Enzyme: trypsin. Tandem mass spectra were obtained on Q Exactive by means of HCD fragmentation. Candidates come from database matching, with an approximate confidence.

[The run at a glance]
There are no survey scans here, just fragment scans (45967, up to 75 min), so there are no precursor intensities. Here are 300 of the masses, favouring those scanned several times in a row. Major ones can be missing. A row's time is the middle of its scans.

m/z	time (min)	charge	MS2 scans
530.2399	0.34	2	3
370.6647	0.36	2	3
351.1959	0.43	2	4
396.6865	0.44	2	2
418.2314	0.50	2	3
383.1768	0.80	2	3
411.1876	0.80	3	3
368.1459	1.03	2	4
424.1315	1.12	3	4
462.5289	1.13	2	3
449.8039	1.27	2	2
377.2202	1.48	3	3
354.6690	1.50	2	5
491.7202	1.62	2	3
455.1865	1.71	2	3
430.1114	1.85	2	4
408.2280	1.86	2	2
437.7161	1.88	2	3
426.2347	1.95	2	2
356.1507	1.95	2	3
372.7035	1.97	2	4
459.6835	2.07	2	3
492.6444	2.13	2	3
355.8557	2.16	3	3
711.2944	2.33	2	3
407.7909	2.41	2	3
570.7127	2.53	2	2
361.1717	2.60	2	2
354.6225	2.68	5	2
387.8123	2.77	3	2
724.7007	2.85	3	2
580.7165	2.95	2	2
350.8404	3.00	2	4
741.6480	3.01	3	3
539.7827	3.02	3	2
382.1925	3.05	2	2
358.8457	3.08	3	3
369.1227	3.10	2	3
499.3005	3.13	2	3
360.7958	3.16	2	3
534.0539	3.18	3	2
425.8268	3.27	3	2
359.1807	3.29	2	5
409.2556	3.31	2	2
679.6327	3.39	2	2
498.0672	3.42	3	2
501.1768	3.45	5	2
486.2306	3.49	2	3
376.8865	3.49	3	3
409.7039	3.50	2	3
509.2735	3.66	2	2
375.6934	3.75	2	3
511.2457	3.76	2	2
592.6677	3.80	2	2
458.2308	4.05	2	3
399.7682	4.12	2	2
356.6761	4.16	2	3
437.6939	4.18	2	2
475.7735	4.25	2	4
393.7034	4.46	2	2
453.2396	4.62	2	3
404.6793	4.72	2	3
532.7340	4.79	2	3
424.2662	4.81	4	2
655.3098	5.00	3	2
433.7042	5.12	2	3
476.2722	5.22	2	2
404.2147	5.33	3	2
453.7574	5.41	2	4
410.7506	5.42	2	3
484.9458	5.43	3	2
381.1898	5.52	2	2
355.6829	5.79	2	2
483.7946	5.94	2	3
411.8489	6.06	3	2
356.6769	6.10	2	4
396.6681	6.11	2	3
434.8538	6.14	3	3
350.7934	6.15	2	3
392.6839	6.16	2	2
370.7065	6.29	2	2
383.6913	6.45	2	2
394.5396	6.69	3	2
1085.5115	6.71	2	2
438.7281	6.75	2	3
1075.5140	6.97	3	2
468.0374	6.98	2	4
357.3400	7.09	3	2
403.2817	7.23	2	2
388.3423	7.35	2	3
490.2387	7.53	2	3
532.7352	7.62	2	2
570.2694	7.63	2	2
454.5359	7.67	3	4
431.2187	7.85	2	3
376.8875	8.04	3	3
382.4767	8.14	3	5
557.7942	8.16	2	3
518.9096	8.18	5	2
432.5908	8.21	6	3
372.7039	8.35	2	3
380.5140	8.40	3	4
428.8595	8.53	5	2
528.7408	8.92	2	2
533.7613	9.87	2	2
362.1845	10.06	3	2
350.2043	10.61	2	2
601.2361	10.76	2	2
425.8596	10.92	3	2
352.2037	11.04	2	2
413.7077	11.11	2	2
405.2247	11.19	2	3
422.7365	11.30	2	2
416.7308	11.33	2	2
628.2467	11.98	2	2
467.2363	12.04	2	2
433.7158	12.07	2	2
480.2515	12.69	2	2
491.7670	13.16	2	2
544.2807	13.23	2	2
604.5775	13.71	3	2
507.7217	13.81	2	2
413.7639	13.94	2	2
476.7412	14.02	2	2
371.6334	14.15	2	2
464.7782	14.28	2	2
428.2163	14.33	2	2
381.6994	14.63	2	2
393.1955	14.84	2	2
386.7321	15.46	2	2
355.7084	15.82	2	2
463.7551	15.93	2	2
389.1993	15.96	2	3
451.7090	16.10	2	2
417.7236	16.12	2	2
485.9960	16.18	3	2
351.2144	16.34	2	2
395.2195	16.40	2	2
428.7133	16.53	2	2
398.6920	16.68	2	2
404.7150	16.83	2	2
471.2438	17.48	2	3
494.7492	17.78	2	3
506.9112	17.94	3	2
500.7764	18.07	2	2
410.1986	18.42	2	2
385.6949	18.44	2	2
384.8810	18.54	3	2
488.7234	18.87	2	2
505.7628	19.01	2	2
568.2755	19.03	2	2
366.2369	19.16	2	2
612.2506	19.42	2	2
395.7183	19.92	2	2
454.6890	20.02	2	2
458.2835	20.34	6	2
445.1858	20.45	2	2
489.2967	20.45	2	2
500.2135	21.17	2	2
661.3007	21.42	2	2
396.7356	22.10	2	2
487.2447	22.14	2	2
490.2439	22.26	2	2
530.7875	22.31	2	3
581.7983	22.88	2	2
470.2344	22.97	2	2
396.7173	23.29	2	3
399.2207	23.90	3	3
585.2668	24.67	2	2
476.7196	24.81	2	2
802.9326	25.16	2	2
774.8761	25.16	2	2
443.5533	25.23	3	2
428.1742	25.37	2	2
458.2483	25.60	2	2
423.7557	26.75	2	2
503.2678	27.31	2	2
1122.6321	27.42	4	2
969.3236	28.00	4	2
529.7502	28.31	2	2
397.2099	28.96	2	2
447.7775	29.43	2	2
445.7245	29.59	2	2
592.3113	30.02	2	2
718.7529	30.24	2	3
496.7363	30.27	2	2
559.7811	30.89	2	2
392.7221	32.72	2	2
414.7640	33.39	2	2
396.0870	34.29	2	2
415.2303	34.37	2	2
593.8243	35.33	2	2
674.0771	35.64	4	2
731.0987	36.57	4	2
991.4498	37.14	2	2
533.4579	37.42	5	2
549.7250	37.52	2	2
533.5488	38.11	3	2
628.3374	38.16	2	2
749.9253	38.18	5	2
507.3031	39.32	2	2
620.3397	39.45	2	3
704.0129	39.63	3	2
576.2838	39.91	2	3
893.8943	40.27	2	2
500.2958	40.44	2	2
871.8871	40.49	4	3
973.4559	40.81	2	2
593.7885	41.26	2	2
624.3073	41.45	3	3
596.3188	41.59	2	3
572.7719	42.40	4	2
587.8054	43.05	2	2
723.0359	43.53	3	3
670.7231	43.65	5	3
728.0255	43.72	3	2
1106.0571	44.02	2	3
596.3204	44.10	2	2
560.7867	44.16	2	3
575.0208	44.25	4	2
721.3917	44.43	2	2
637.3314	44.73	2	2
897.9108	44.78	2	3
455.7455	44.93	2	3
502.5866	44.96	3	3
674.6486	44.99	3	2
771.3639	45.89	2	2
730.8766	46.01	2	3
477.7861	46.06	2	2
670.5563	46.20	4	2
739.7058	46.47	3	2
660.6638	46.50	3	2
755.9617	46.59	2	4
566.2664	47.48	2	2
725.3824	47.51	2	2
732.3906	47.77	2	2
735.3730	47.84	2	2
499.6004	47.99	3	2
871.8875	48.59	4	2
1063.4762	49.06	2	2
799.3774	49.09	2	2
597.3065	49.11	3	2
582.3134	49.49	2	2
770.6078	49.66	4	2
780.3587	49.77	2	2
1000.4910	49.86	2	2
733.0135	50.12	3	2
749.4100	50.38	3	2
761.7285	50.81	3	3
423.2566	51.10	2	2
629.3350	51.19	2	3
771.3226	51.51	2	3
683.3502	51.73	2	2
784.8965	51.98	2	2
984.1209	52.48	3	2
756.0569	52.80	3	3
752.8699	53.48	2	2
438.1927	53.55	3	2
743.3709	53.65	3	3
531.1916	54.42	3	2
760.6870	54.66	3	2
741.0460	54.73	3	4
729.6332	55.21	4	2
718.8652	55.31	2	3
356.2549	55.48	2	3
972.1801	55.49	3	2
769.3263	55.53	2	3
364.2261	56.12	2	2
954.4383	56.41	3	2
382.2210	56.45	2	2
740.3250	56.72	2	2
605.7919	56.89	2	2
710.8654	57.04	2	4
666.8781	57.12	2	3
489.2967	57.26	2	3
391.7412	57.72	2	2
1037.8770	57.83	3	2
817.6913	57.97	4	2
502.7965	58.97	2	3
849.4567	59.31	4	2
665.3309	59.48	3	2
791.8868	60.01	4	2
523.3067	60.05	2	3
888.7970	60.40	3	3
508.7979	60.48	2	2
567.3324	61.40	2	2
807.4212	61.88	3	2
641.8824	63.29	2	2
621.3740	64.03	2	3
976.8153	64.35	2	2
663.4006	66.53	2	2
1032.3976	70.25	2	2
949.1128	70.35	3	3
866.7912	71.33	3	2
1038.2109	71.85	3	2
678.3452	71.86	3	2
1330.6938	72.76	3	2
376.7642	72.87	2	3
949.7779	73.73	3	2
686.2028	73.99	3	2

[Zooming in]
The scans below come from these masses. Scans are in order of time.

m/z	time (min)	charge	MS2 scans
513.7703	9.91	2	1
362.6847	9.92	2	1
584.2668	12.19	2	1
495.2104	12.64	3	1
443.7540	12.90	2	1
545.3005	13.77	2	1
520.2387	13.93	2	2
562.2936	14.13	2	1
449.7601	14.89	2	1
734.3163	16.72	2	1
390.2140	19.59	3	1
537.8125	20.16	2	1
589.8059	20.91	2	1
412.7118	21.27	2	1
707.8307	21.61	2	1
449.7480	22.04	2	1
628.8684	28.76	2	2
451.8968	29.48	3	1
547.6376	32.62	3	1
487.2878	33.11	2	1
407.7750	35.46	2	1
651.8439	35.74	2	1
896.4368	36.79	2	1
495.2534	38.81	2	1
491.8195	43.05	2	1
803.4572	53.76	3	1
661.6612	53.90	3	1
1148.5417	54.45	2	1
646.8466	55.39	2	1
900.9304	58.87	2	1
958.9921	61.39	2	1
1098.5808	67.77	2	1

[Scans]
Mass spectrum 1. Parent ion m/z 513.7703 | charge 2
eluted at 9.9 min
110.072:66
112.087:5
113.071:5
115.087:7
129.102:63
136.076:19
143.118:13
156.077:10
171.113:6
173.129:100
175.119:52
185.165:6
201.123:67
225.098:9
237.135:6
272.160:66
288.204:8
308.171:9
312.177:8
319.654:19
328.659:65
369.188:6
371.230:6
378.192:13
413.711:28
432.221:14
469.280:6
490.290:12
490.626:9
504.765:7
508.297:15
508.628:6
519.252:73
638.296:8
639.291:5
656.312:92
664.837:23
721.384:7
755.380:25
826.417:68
Fragment matches:
110.072 imm H
112.087 imm R-NH3
143.118 int. VA-CO
171.113 int. VA
173.129 a2
175.119 y1
201.123 b2
225.098 int. HS
237.135 int. VH
272.160 b3
308.171 int. AVH
319.654 y6-H2O++
328.659 y6++
369.188 y7-H2O++
371.230 b4
378.192 y7++
413.711 y8++
432.221 y4
504.765 parent-H2O++
519.252 y5
638.296 y6-H2O
639.291 y6-NH3
656.312 y6
755.380 y7
826.417 y8
Suggested sequence: TVAVHSAADR
Confidence: confident

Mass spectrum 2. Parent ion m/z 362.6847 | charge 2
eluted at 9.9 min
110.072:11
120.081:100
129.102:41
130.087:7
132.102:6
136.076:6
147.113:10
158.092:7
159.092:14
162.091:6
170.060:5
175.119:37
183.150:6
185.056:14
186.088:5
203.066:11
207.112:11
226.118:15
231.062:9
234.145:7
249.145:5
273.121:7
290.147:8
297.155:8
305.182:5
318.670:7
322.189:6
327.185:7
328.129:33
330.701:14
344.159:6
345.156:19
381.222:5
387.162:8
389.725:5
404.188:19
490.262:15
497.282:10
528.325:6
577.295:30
Fragment matches:
120.081 imm F
129.102 y1-H2O
130.087 y1-NH3
147.113 y1
207.112 a2
234.145 y2
273.121 int. SAN
305.182 y3
344.159 int. SANA
490.262 y5
577.295 y6
Suggested sequence: FSANASK
Confidence: fairly confident

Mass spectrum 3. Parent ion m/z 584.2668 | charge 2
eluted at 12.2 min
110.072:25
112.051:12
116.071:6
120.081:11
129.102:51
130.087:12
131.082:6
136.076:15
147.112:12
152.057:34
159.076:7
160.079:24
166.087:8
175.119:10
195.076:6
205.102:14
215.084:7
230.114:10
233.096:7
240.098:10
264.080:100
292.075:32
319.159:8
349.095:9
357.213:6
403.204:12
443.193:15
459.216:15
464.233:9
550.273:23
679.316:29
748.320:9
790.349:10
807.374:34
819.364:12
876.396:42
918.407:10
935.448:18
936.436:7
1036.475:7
Fragment matches:
120.081 imm F
175.119 y1
205.102 a2
215.084 b2-H2O
233.096 b2
403.204 y3
459.216 y7-H2O++
550.273 y4
679.316 y5
790.349 y6-NH3
807.374 y6
918.407 y7-NH3
1036.475 y8
Suggested sequence: MTQQEFNNR
Confidence: confident

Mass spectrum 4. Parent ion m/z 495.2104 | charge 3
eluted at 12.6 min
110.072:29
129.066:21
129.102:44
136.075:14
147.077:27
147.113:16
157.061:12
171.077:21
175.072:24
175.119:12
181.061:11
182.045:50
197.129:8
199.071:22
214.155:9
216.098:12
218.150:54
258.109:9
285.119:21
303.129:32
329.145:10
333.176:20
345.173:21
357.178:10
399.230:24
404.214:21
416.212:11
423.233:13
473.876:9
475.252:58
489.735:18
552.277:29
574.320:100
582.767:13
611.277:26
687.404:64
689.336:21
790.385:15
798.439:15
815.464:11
Fragment matches:
110.072 imm H
175.119 y1
199.071 b2-CH4SO
345.173 y5++
423.233 y3
473.876 parent-CH4SO+++
489.735 y8++
552.277 y4
582.767 y10++
611.277 y11++
689.336 y5
790.385 y6
Suggested sequence: DM(ox)GGESTTHEFTR
Confidence: confident

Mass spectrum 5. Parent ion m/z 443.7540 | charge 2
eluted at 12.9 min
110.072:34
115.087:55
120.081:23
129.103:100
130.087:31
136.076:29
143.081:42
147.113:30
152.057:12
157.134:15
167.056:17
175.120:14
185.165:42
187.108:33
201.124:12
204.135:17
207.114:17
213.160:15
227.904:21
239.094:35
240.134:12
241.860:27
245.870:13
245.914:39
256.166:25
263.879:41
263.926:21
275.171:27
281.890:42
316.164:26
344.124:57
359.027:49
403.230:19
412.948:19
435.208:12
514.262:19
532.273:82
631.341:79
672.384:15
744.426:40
Fragment matches:
115.087 a2
129.103 y1-H2O
130.087 y1-NH3
143.081 b2
147.113 y1
187.108 y2-NH3
204.135 y2
256.166 b3
275.171 y3
403.230 y4
514.262 y5-H2O
532.273 y5
631.341 y6
744.426 y7
Suggested sequence: AALVEQAGK
Confidence: confident

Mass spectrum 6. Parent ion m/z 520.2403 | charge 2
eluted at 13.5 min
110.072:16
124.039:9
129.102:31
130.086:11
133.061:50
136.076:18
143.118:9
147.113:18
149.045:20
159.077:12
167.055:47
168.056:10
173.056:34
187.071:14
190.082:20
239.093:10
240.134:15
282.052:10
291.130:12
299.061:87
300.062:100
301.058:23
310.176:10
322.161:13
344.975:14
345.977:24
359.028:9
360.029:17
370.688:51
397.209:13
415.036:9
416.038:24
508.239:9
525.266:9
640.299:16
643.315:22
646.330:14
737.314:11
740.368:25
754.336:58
Fragment matches:
129.102 y1-H2O
130.086 y1-NH3
136.076 imm Y
147.113 y1
173.056 b2
310.176 y2
397.209 y3
508.239 y4-NH3
525.266 y4
640.299 y5
737.314 y6-NH3
754.336 y6
Suggested sequence: DGINDQSYK
Confidence: confident

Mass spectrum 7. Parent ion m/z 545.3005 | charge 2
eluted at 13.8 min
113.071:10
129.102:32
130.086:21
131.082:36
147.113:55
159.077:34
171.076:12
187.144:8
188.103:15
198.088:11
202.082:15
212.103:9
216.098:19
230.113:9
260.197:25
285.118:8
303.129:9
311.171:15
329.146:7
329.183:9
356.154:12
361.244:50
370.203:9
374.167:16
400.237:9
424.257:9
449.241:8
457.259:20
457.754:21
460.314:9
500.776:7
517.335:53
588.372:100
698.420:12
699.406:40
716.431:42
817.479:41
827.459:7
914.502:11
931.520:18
Fragment matches:
129.102 y1-H2O
130.086 y1-NH3
131.082 a2
147.113 y1
159.077 b2
188.103 int. NT-CO
198.088 int. NT-H2O
202.082 int. SN
212.103 int. TQ-H2O
216.098 int. NT
230.113 int. TQ
260.197 y2
285.118 int. SNT-H2O
303.129 int. SNT
329.183 int. AGVT
356.154 b4-H2O
361.244 y3
374.167 b4
400.237 y8-H2O++
457.259 y9-H2O++
457.754 y9-NH3++
460.314 y4
500.776 y10-H2O++
517.335 y5
588.372 y6
698.420 y7-H2O
699.406 y7-NH3
716.431 y7
817.479 y8
914.502 y9-NH3
931.520 y9
Suggested sequence: ASNTQAGVTIK
Confidence: confident

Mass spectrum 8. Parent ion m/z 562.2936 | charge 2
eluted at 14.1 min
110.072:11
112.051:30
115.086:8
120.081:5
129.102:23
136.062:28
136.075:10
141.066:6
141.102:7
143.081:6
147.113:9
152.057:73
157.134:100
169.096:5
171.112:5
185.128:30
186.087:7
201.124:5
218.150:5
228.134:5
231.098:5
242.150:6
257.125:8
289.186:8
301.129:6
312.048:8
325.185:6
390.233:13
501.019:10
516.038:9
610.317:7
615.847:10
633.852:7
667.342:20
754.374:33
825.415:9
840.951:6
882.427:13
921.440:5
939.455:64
Fragment matches:
115.086 int. AA-CO
129.102 y1-H2O
136.075 imm Y
143.081 int. AA
147.113 y1
157.134 a2
171.112 int. LG
185.128 b2
186.087 int. GGA
201.124 y2-NH3
218.150 y2
228.134 int. LGG
242.150 b3
289.186 y3
390.233 y4
610.317 y6
667.342 y7
754.374 y8
825.415 y9
882.427 y10
921.440 y11-H2O
939.455 y11
Suggested sequence: ALGGASGGYTAAK
Confidence: confident

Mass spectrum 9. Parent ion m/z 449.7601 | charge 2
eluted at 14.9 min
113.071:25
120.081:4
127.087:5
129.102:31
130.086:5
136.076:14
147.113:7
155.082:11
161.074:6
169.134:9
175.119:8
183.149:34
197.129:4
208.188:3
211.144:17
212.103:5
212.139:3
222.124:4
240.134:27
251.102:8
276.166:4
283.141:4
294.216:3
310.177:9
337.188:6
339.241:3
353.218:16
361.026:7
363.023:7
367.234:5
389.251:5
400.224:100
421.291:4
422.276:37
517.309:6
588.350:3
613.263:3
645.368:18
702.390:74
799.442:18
Fragment matches:
127.087 int. PG-CO
155.082 int. PG
169.134 a2
175.119 y1
197.129 b2
212.103 int. PGG
276.166 y2
283.141 int. PGGA
389.251 y3
400.224 y8++
517.309 y4
588.350 y5
645.368 y6
702.390 y7
799.442 y8
Suggested sequence: VPGGAQLTR
Confidence: confident

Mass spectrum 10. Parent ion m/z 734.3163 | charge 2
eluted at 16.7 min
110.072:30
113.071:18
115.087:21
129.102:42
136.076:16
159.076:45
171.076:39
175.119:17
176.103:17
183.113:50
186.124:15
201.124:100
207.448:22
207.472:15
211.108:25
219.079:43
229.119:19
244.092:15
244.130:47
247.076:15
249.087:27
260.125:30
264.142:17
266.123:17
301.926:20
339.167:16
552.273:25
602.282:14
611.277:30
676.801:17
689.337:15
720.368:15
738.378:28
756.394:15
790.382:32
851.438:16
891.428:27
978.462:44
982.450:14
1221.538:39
Relative to scan 4, this peptide measures about 15.99 Da lighter. Shared peaks include that scan's y1, y4, y5, y6 and y11++.
Fragment matches:
110.072 imm H
175.119 y1
219.079 a2
244.092 int. GGE
247.076 b2
552.273 y4
611.277 y11++
676.801 y12++
689.337 y5
790.382 y6
891.428 y7
978.462 y8
1221.538 y11
Suggested sequence: DMGGESTTHEFTR
Confidence: confident

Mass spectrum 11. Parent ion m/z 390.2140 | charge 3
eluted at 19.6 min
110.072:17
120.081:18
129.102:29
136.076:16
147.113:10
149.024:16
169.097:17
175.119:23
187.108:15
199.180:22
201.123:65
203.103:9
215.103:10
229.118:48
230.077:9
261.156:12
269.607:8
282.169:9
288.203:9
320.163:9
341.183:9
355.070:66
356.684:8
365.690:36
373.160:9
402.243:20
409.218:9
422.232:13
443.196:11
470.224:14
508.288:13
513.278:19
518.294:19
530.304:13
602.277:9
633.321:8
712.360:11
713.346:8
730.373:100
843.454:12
Fragment matches:
110.072 imm H
175.119 y1
288.203 y2
402.243 y3
409.218 b4
508.288 b5
513.278 y4-NH3
530.304 y4
Suggested sequence: TLHGVMQNIR
Confidence: confident
Probably mixed in: VDIIPDKENK, charge 3, m/z 390.88; its peaks: y1 147.113, b2 215.103, y2 261.156, y4 518.294, y5 633.321, y6 730.373, y7 843.454

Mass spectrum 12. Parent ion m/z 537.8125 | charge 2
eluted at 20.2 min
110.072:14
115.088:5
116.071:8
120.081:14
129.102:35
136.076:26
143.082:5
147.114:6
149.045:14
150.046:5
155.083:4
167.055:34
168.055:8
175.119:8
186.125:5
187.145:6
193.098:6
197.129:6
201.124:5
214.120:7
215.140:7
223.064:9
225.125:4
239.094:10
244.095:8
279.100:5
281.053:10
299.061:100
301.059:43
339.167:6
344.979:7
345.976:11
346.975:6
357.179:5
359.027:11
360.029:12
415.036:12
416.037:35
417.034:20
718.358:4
Fragment matches:
129.102 y1-H2O
147.114 y1
187.145 a2
197.129 b2-H2O
215.140 b2
Suggested sequence: ITLQQGVSTK
Confidence: tentative

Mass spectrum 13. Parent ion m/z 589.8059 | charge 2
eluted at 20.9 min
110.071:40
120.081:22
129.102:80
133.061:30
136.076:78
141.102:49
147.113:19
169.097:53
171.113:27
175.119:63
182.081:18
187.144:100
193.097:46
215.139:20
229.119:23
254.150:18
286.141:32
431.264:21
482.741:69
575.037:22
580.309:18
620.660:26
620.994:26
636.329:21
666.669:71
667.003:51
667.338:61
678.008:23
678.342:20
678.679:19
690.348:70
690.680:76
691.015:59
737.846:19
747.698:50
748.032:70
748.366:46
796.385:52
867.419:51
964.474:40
Fragment matches:
120.081 imm F
129.102 y1-H2O
147.113 y1
187.144 a2
215.139 b2
482.741 y9++
580.309 y5
667.338 y6
796.385 y7
867.419 y8
964.474 y9
Suggested sequence: TIPAESSAQFK
Confidence: fairly confident

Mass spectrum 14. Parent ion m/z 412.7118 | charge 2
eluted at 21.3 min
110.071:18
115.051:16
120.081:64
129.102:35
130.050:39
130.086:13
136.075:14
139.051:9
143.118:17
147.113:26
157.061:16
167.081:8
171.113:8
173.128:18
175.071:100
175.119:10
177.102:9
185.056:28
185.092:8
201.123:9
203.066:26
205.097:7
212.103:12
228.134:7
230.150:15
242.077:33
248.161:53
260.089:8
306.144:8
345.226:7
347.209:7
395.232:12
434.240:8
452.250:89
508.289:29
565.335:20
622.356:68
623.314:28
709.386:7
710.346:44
Fragment matches:
120.081 imm F
129.102 y1-H2O
130.086 y1-NH3
143.118 int. GI-CO
147.113 y1
171.113 int. GI
175.071 a2
177.102 int. GF-CO
185.056 b2-H2O
203.066 b2
205.097 int. GF
228.134 int. GIG
230.150 y2-H2O
242.077 b3-H2O
248.161 y2
260.089 b3
306.144 int. GFT
395.232 y3
434.240 y4-H2O
452.250 y4
565.335 y5
622.356 y6
709.386 y7
Suggested sequence: DSGIGFTK
Confidence: confident

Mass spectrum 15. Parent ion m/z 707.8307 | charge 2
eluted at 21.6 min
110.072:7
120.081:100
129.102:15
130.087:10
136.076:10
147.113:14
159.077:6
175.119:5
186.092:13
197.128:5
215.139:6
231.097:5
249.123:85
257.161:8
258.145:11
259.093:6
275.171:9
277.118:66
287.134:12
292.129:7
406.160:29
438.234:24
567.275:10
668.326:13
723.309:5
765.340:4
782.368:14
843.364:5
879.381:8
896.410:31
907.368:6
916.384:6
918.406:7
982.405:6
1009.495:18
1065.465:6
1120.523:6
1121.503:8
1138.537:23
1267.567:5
Fragment matches:
120.081 imm F
129.102 y1-H2O
130.087 y1-NH3
136.076 imm Y
147.113 y1
231.097 int. TE
249.123 a2
257.161 y2-H2O
258.145 y2-NH3
259.093 int. EE
275.171 y2
277.118 b2
292.129 int. YQ
406.160 b3
438.234 y3
567.275 y4
668.326 y5
765.340 y6-NH3
782.368 y6
879.381 y7-NH3
896.410 y7
1009.495 y8
1120.523 y9-H2O
1121.503 y9-NH3
1138.537 y9
Suggested sequence: FEELNNTEYQK
Confidence: confident

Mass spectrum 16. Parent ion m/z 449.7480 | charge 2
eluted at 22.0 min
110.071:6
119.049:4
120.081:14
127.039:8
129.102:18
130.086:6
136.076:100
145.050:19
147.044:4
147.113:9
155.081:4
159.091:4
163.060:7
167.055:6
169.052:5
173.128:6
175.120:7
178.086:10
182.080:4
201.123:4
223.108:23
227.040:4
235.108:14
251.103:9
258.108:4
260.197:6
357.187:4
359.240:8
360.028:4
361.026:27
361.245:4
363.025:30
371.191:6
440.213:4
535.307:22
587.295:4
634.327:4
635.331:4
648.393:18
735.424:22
Fragment matches:
129.102 y1-H2O
130.086 y1-NH3
136.076 imm Y
147.113 y1
173.128 int. SI-CO
201.123 int. SI
223.108 a2
251.103 b2
260.197 y2
361.245 y3
535.307 y5
648.393 y6
735.424 y7
Suggested sequence: YSISSTIK
Confidence: fairly confident

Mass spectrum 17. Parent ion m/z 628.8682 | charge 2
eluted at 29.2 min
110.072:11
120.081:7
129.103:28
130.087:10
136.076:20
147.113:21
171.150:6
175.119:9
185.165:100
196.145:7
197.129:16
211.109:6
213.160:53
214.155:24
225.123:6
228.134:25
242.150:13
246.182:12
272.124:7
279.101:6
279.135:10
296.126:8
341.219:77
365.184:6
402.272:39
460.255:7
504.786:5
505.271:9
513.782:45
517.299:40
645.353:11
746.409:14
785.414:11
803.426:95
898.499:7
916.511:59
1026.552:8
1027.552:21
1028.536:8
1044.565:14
Fragment matches:
129.103 y1-H2O
130.087 y1-NH3
147.113 y1
185.165 a2
213.160 b2
214.155 int. QI-CO
228.134 int. VQ
242.150 int. QI
246.182 y2
272.124 int. N(deam)GV
341.219 b3
402.272 y4
513.782 y10-H2O++
517.299 y5
645.353 y6
746.409 y7
785.414 y8-H2O
803.426 y8
898.499 y9-H2O
916.511 y9
1026.552 y10-H2O
1027.552 y10-NH3
1044.565 y10
Suggested sequence: IVQIGTQN(deam)GVVK
Confidence: confident

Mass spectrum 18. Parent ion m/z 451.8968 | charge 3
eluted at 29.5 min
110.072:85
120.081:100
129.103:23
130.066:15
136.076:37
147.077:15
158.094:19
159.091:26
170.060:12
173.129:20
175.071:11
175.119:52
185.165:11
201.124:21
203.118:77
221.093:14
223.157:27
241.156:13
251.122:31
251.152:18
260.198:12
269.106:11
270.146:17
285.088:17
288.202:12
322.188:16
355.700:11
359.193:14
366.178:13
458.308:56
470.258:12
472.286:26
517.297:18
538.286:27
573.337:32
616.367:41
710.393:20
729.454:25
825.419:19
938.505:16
Fragment matches:
110.072 imm H
120.081 imm F
158.094 y1-NH3
175.119 y1
223.157 int. HL-CO
251.122 a2
251.152 int. HL
269.106 int. MH
288.202 y2
355.700 y6++
359.193 y9+++
366.178 int. HLD
458.308 y4
538.286 y9++
573.337 y5
710.393 y6
825.419 y7
938.505 y8
Suggested sequence: FMHLDHDGIIR
Confidence: confident

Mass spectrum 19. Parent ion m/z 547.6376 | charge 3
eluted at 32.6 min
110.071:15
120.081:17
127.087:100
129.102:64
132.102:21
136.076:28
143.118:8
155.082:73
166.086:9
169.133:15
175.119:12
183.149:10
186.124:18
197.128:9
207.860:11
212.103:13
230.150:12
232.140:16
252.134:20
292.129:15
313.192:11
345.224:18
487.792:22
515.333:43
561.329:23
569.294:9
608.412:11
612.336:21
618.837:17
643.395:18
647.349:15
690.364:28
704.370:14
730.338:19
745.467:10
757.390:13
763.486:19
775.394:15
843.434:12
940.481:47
Fragment matches:
175.119 y1
230.150 b2
232.140 y2
345.224 y3
515.333 y5
643.395 y6
940.481 y9-H2O
Suggested sequence: TKPVSGLDAEQGLLGR
Confidence: fairly confident

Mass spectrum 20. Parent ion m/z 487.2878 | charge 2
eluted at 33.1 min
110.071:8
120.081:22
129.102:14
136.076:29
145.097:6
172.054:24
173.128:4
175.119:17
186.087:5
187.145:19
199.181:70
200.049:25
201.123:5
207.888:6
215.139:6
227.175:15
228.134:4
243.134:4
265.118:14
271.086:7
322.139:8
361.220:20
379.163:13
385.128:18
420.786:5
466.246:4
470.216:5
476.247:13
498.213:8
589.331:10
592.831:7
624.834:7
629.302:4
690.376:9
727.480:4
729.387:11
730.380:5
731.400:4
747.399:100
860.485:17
Fragment matches:
175.119 y1
187.145 int. TL-CO
199.181 a2
215.139 int. TL
227.175 b2
361.220 y3
476.247 y4
589.331 y5
690.376 y6
729.387 y7-H2O
730.380 y7-NH3
747.399 y7
860.485 y8
Suggested sequence: LLGTLDSVR
Confidence: confident

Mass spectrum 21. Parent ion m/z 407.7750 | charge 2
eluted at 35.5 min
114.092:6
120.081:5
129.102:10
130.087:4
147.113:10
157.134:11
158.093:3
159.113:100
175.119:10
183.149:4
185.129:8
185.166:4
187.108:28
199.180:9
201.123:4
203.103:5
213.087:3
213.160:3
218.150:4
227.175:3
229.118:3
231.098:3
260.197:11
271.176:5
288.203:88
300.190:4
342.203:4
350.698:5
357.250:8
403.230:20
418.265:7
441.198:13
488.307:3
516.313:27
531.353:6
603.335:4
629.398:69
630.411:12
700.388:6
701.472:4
Fragment matches:
129.102 y1-H2O
130.087 y1-NH3
147.113 y1
157.134 a2
185.129 b2
201.123 y2-NH3
218.150 y2
418.265 y4
531.353 y5
Suggested sequence: LAVISLAK
Confidence: fairly confident

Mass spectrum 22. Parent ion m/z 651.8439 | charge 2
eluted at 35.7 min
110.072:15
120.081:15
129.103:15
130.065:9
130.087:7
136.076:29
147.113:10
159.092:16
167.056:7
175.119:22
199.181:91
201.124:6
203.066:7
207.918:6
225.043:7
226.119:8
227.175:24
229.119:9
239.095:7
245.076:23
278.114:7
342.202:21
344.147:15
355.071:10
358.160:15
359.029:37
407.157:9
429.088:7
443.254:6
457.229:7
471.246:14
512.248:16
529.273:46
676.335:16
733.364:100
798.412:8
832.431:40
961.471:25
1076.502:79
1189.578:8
Fragment matches:
120.081 imm F
175.119 y1
199.181 a2
201.124 int. ID-CO
226.119 int. PQ
227.175 b2
229.119 int. ID
245.076 int. DE
342.202 b3
344.147 int. DEV
358.160 int. IDE
457.229 int. IDEV
471.246 b4
512.248 y4-NH3
529.273 y4
676.335 y5
733.364 y6
832.431 y7
961.471 y8
1076.502 y9
1189.578 y10
Suggested sequence: IIDEVGFPQER
Confidence: confident

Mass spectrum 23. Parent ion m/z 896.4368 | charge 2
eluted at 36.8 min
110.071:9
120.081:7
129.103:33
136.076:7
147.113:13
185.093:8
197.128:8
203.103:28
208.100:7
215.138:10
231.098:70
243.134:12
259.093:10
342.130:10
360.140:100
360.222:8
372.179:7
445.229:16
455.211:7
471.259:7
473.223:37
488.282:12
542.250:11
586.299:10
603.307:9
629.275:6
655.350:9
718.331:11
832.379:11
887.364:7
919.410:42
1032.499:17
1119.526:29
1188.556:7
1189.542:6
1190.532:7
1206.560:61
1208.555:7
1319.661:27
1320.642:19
Fragment matches:
129.103 y1-H2O
147.113 y1
203.103 a2
215.138 int. EI-CO
231.098 b2
243.134 int. EI
259.093 int. EE
342.130 b3-H2O
360.140 b3
360.222 y3
445.229 a4
455.211 b4-H2O
471.259 y4-NH3
473.223 b4
488.282 y4
603.307 y5
718.331 y6
832.379 y7
919.410 y8
1032.499 y9
1119.526 y10
1188.556 y11-H2O
1189.542 b11
1206.560 y11
Suggested sequence: TEEILSSLSNDDQNVK
Confidence: confident

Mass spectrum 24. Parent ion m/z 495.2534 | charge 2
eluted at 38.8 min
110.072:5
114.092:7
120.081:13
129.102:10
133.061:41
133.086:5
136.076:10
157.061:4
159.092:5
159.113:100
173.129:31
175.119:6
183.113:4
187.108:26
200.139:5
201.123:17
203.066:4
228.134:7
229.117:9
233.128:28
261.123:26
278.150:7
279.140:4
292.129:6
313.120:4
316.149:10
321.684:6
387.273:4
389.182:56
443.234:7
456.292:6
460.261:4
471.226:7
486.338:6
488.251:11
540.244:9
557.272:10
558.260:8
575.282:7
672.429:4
Fragment matches:
159.092 imm W
175.119 y1
203.066 b2
387.273 y3
443.234 y7-NH3++
486.338 y4
672.429 y5
Suggested sequence: SDDWVLVR
Confidence: fairly confident

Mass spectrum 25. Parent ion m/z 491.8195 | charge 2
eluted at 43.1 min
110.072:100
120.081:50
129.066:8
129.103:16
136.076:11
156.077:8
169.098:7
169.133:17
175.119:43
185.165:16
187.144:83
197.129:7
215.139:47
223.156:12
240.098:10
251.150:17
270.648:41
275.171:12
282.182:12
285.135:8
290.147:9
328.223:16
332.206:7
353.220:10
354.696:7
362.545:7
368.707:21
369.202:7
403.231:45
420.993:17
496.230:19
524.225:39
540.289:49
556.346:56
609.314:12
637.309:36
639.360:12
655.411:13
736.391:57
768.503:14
Fragment matches:
129.103 y1-H2O
187.144 a2
197.129 b2-H2O
215.139 b2
275.171 y3
282.182 int. PAL
328.223 b3
353.220 int. PALA
556.346 y6
655.411 y7
768.503 y8
Suggested sequence: TLLVPALAGK
Confidence: fairly confident

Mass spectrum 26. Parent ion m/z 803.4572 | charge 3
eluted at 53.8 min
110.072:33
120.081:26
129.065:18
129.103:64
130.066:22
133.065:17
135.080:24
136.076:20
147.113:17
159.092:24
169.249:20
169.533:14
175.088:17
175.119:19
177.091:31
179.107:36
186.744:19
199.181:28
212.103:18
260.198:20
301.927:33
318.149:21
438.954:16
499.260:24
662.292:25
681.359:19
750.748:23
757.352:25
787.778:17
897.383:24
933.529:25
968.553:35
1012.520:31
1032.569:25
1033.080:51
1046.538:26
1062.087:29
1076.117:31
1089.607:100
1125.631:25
Fragment matches: no assignments
Suggested sequence: none found

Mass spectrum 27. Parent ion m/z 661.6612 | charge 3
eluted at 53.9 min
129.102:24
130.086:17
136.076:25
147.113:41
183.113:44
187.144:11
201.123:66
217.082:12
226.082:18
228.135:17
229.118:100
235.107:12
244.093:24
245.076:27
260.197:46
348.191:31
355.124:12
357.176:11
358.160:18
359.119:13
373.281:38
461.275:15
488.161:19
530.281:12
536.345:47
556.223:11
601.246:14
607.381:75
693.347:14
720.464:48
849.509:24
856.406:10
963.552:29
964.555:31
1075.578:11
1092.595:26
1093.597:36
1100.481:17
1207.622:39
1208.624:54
Fragment matches:
136.076 imm Y
228.135 b2
530.281 y4
693.347 y5
856.406 y6
1100.481 y8
Suggested sequence: INTLQAEIDEYYAHFR
Confidence: fairly confident
Probably mixed in: IDENEIAYLLK, charge 2, m/z 660.86; its peaks: y1 147.113, b2 229.118, y2 260.197, b3 358.160, y3 373.281, y4 536.345, b5 601.246, y5 607.381, y6 720.464, y7 849.509, y8 963.552, y9 1092.595, y10 1207.622

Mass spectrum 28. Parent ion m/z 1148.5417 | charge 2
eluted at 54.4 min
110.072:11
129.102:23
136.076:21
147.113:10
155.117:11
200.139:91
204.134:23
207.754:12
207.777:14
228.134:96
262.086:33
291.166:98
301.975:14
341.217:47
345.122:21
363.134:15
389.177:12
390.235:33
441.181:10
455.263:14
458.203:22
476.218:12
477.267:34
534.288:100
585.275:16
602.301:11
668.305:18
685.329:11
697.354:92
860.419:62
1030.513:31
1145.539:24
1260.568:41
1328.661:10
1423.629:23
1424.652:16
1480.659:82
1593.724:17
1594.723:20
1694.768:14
Fragment matches:
129.102 y1-H2O
136.076 imm Y
147.113 y1
200.139 a2
204.134 y2
228.134 b2
262.086 int. NM(ox)
291.166 y3
341.217 b3
345.122 int. NM(ox)T-H2O
363.134 int. NM(ox)T
390.235 y4
455.263 b4
476.218 int. LNM(ox)T
477.267 y5
534.288 y6
585.275 b5-NH3
602.301 b5
685.329 b6-H2O
697.354 y7
860.419 y8
1030.513 y10
1145.539 y11
1260.568 y12
1423.629 y13
1480.659 y14
1593.724 y15
1594.723 y15 M+1
1694.768 y16
Suggested sequence: NLLNM(ox)TLGYDDGLYYGSVSGK
Confidence: confident

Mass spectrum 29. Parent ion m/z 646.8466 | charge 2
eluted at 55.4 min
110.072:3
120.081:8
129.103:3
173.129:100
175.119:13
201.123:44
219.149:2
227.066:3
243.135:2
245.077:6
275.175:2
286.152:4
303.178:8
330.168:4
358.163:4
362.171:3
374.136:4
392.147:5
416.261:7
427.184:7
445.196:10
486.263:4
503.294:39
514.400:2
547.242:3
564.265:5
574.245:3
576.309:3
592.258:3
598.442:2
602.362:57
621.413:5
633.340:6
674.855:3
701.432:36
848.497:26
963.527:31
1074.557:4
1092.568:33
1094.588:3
Fragment matches:
120.081 imm F
173.129 a2
175.119 y1
201.123 b2
227.066 int. ED-H2O
243.135 int. LE
245.077 int. ED
286.152 y2-NH3
303.178 y2
330.168 b3
358.163 int. LED
362.171 int. DFV
374.136 int. EDF-H2O
392.147 int. EDF
416.261 y3
427.184 b4-H2O
445.196 b4
486.263 y4-NH3
503.294 y4
564.265 a5
574.245 b5-H2O
592.258 b5
602.362 y5
701.432 y6
848.497 y7
963.527 y8
1074.557 y9-H2O
1092.568 y9
Suggested sequence: SLEDFVVSLQR
Confidence: confident

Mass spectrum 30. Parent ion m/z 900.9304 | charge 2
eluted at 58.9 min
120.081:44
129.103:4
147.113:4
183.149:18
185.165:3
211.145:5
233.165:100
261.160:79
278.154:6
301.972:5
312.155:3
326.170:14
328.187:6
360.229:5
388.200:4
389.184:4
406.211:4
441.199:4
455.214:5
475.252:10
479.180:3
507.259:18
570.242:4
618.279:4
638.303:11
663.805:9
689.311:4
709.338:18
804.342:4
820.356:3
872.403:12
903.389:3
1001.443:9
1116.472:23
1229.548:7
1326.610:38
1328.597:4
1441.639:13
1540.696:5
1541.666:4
Fragment matches:
120.081 imm F
129.103 y1-H2O
147.113 y1
183.149 int. PI-CO
211.145 int. PI
233.165 a2
261.160 b2
278.154 y2
312.155 int. VDP
326.170 int. DPI
328.187 int. LVD
360.229 b3
388.200 y3-H2O
389.184 y3-NH3
406.211 y3
441.199 int. DPID
455.214 int. PIDE
475.252 b4
479.180 int. DEYA
507.259 y4
618.279 int. PIDEY
638.303 y5
663.805 y11++
689.311 int. PIDEYA
709.338 y6
872.403 y7
1001.443 y8
1116.472 y9
1229.548 y10
1326.610 y11
1441.639 y12
1540.696 y13
Suggested sequence: FLVDPIDEYAMTQMK
Confidence: confident

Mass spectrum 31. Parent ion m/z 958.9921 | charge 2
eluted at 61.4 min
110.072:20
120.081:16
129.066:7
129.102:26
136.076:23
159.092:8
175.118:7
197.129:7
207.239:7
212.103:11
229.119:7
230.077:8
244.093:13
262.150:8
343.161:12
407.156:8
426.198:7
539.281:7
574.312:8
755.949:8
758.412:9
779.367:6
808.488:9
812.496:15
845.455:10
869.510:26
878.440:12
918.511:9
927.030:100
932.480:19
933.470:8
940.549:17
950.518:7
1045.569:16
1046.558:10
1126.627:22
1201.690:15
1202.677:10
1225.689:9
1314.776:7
Fragment matches:
129.102 y1-H2O
136.076 imm Y
159.092 imm W
244.093 int. DGA
343.161 int. VNE
407.156 int. DGAY
539.281 int. PVVNE
869.510 y8
940.549 y9
1126.627 y10
1225.689 y11
Suggested sequence: GDIDGAYVWAPVVNELAK
Confidence: fairly confident

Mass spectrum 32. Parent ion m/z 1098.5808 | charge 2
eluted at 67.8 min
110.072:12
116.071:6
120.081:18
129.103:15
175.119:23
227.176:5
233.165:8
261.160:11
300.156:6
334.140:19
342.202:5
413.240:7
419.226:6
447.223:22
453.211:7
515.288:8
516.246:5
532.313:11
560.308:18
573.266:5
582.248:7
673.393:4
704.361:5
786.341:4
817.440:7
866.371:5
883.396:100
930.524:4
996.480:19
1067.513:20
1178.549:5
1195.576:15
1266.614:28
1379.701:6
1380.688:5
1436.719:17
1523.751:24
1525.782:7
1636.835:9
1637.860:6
Fragment matches:
120.081 imm F
175.119 y1
227.176 int. LL
233.165 a2
261.160 b2
300.156 int. ADL
334.140 int. FAD
342.202 int. DLL
413.240 int. ADLL
419.226 a4
447.223 b4
453.211 y3
532.313 a5
560.308 b5
582.248 y4
673.393 b6
786.341 y6
817.440 b8
866.371 y7-NH3
883.396 y7
930.524 b9
996.480 y8
1067.513 y9
1178.549 y10-NH3
1195.576 y10
1266.614 y11
1379.701 y12
1436.719 y13
1523.751 y14
1636.835 y15
Suggested sequence: IFADLLSGLAQALPGFEYDR
Confidence: confident

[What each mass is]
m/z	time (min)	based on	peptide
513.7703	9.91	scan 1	TVAVHSAADR
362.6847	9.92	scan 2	FSANASK
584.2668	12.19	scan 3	MTQQEFNNR
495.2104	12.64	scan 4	DM(ox)GGESTTHEFTR
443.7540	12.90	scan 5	AALVEQAGK
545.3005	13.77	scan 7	ASNTQAGVTIK
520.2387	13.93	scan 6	DGINDQSYK
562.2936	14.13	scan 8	ALGGASGGYTAAK
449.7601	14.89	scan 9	VPGGAQLTR
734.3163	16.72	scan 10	DMGGESTTHEFTR
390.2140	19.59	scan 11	TLHGVMQNIR
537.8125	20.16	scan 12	ITLQQGVSTK (uncertain)
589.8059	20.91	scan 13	TIPAESSAQFK
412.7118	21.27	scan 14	DSGIGFTK
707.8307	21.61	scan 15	FEELNNTEYQK
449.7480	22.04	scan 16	YSISSTIK
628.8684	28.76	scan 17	IVQIGTQN(deam)GVVK
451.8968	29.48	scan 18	FMHLDHDGIIR
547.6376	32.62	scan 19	TKPVSGLDAEQGLLGR
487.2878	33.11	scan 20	LLGTLDSVR
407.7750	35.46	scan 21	LAVISLAK
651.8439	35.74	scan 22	IIDEVGFPQER
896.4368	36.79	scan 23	TEEILSSLSNDDQNVK
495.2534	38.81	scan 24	SDDWVLVR
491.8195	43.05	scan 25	TLLVPALAGK
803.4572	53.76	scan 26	unknown
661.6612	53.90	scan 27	INTLQAEIDEYYAHFR
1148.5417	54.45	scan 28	NLLNM(ox)TLGYDDGLYYGSVSGK
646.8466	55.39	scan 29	SLEDFVVSLQR
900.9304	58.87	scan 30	FLVDPIDEYAMTQMK
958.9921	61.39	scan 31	GDIDGAYVWAPVVNELAK
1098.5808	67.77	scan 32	IFADLLSGLAQALPGFEYDR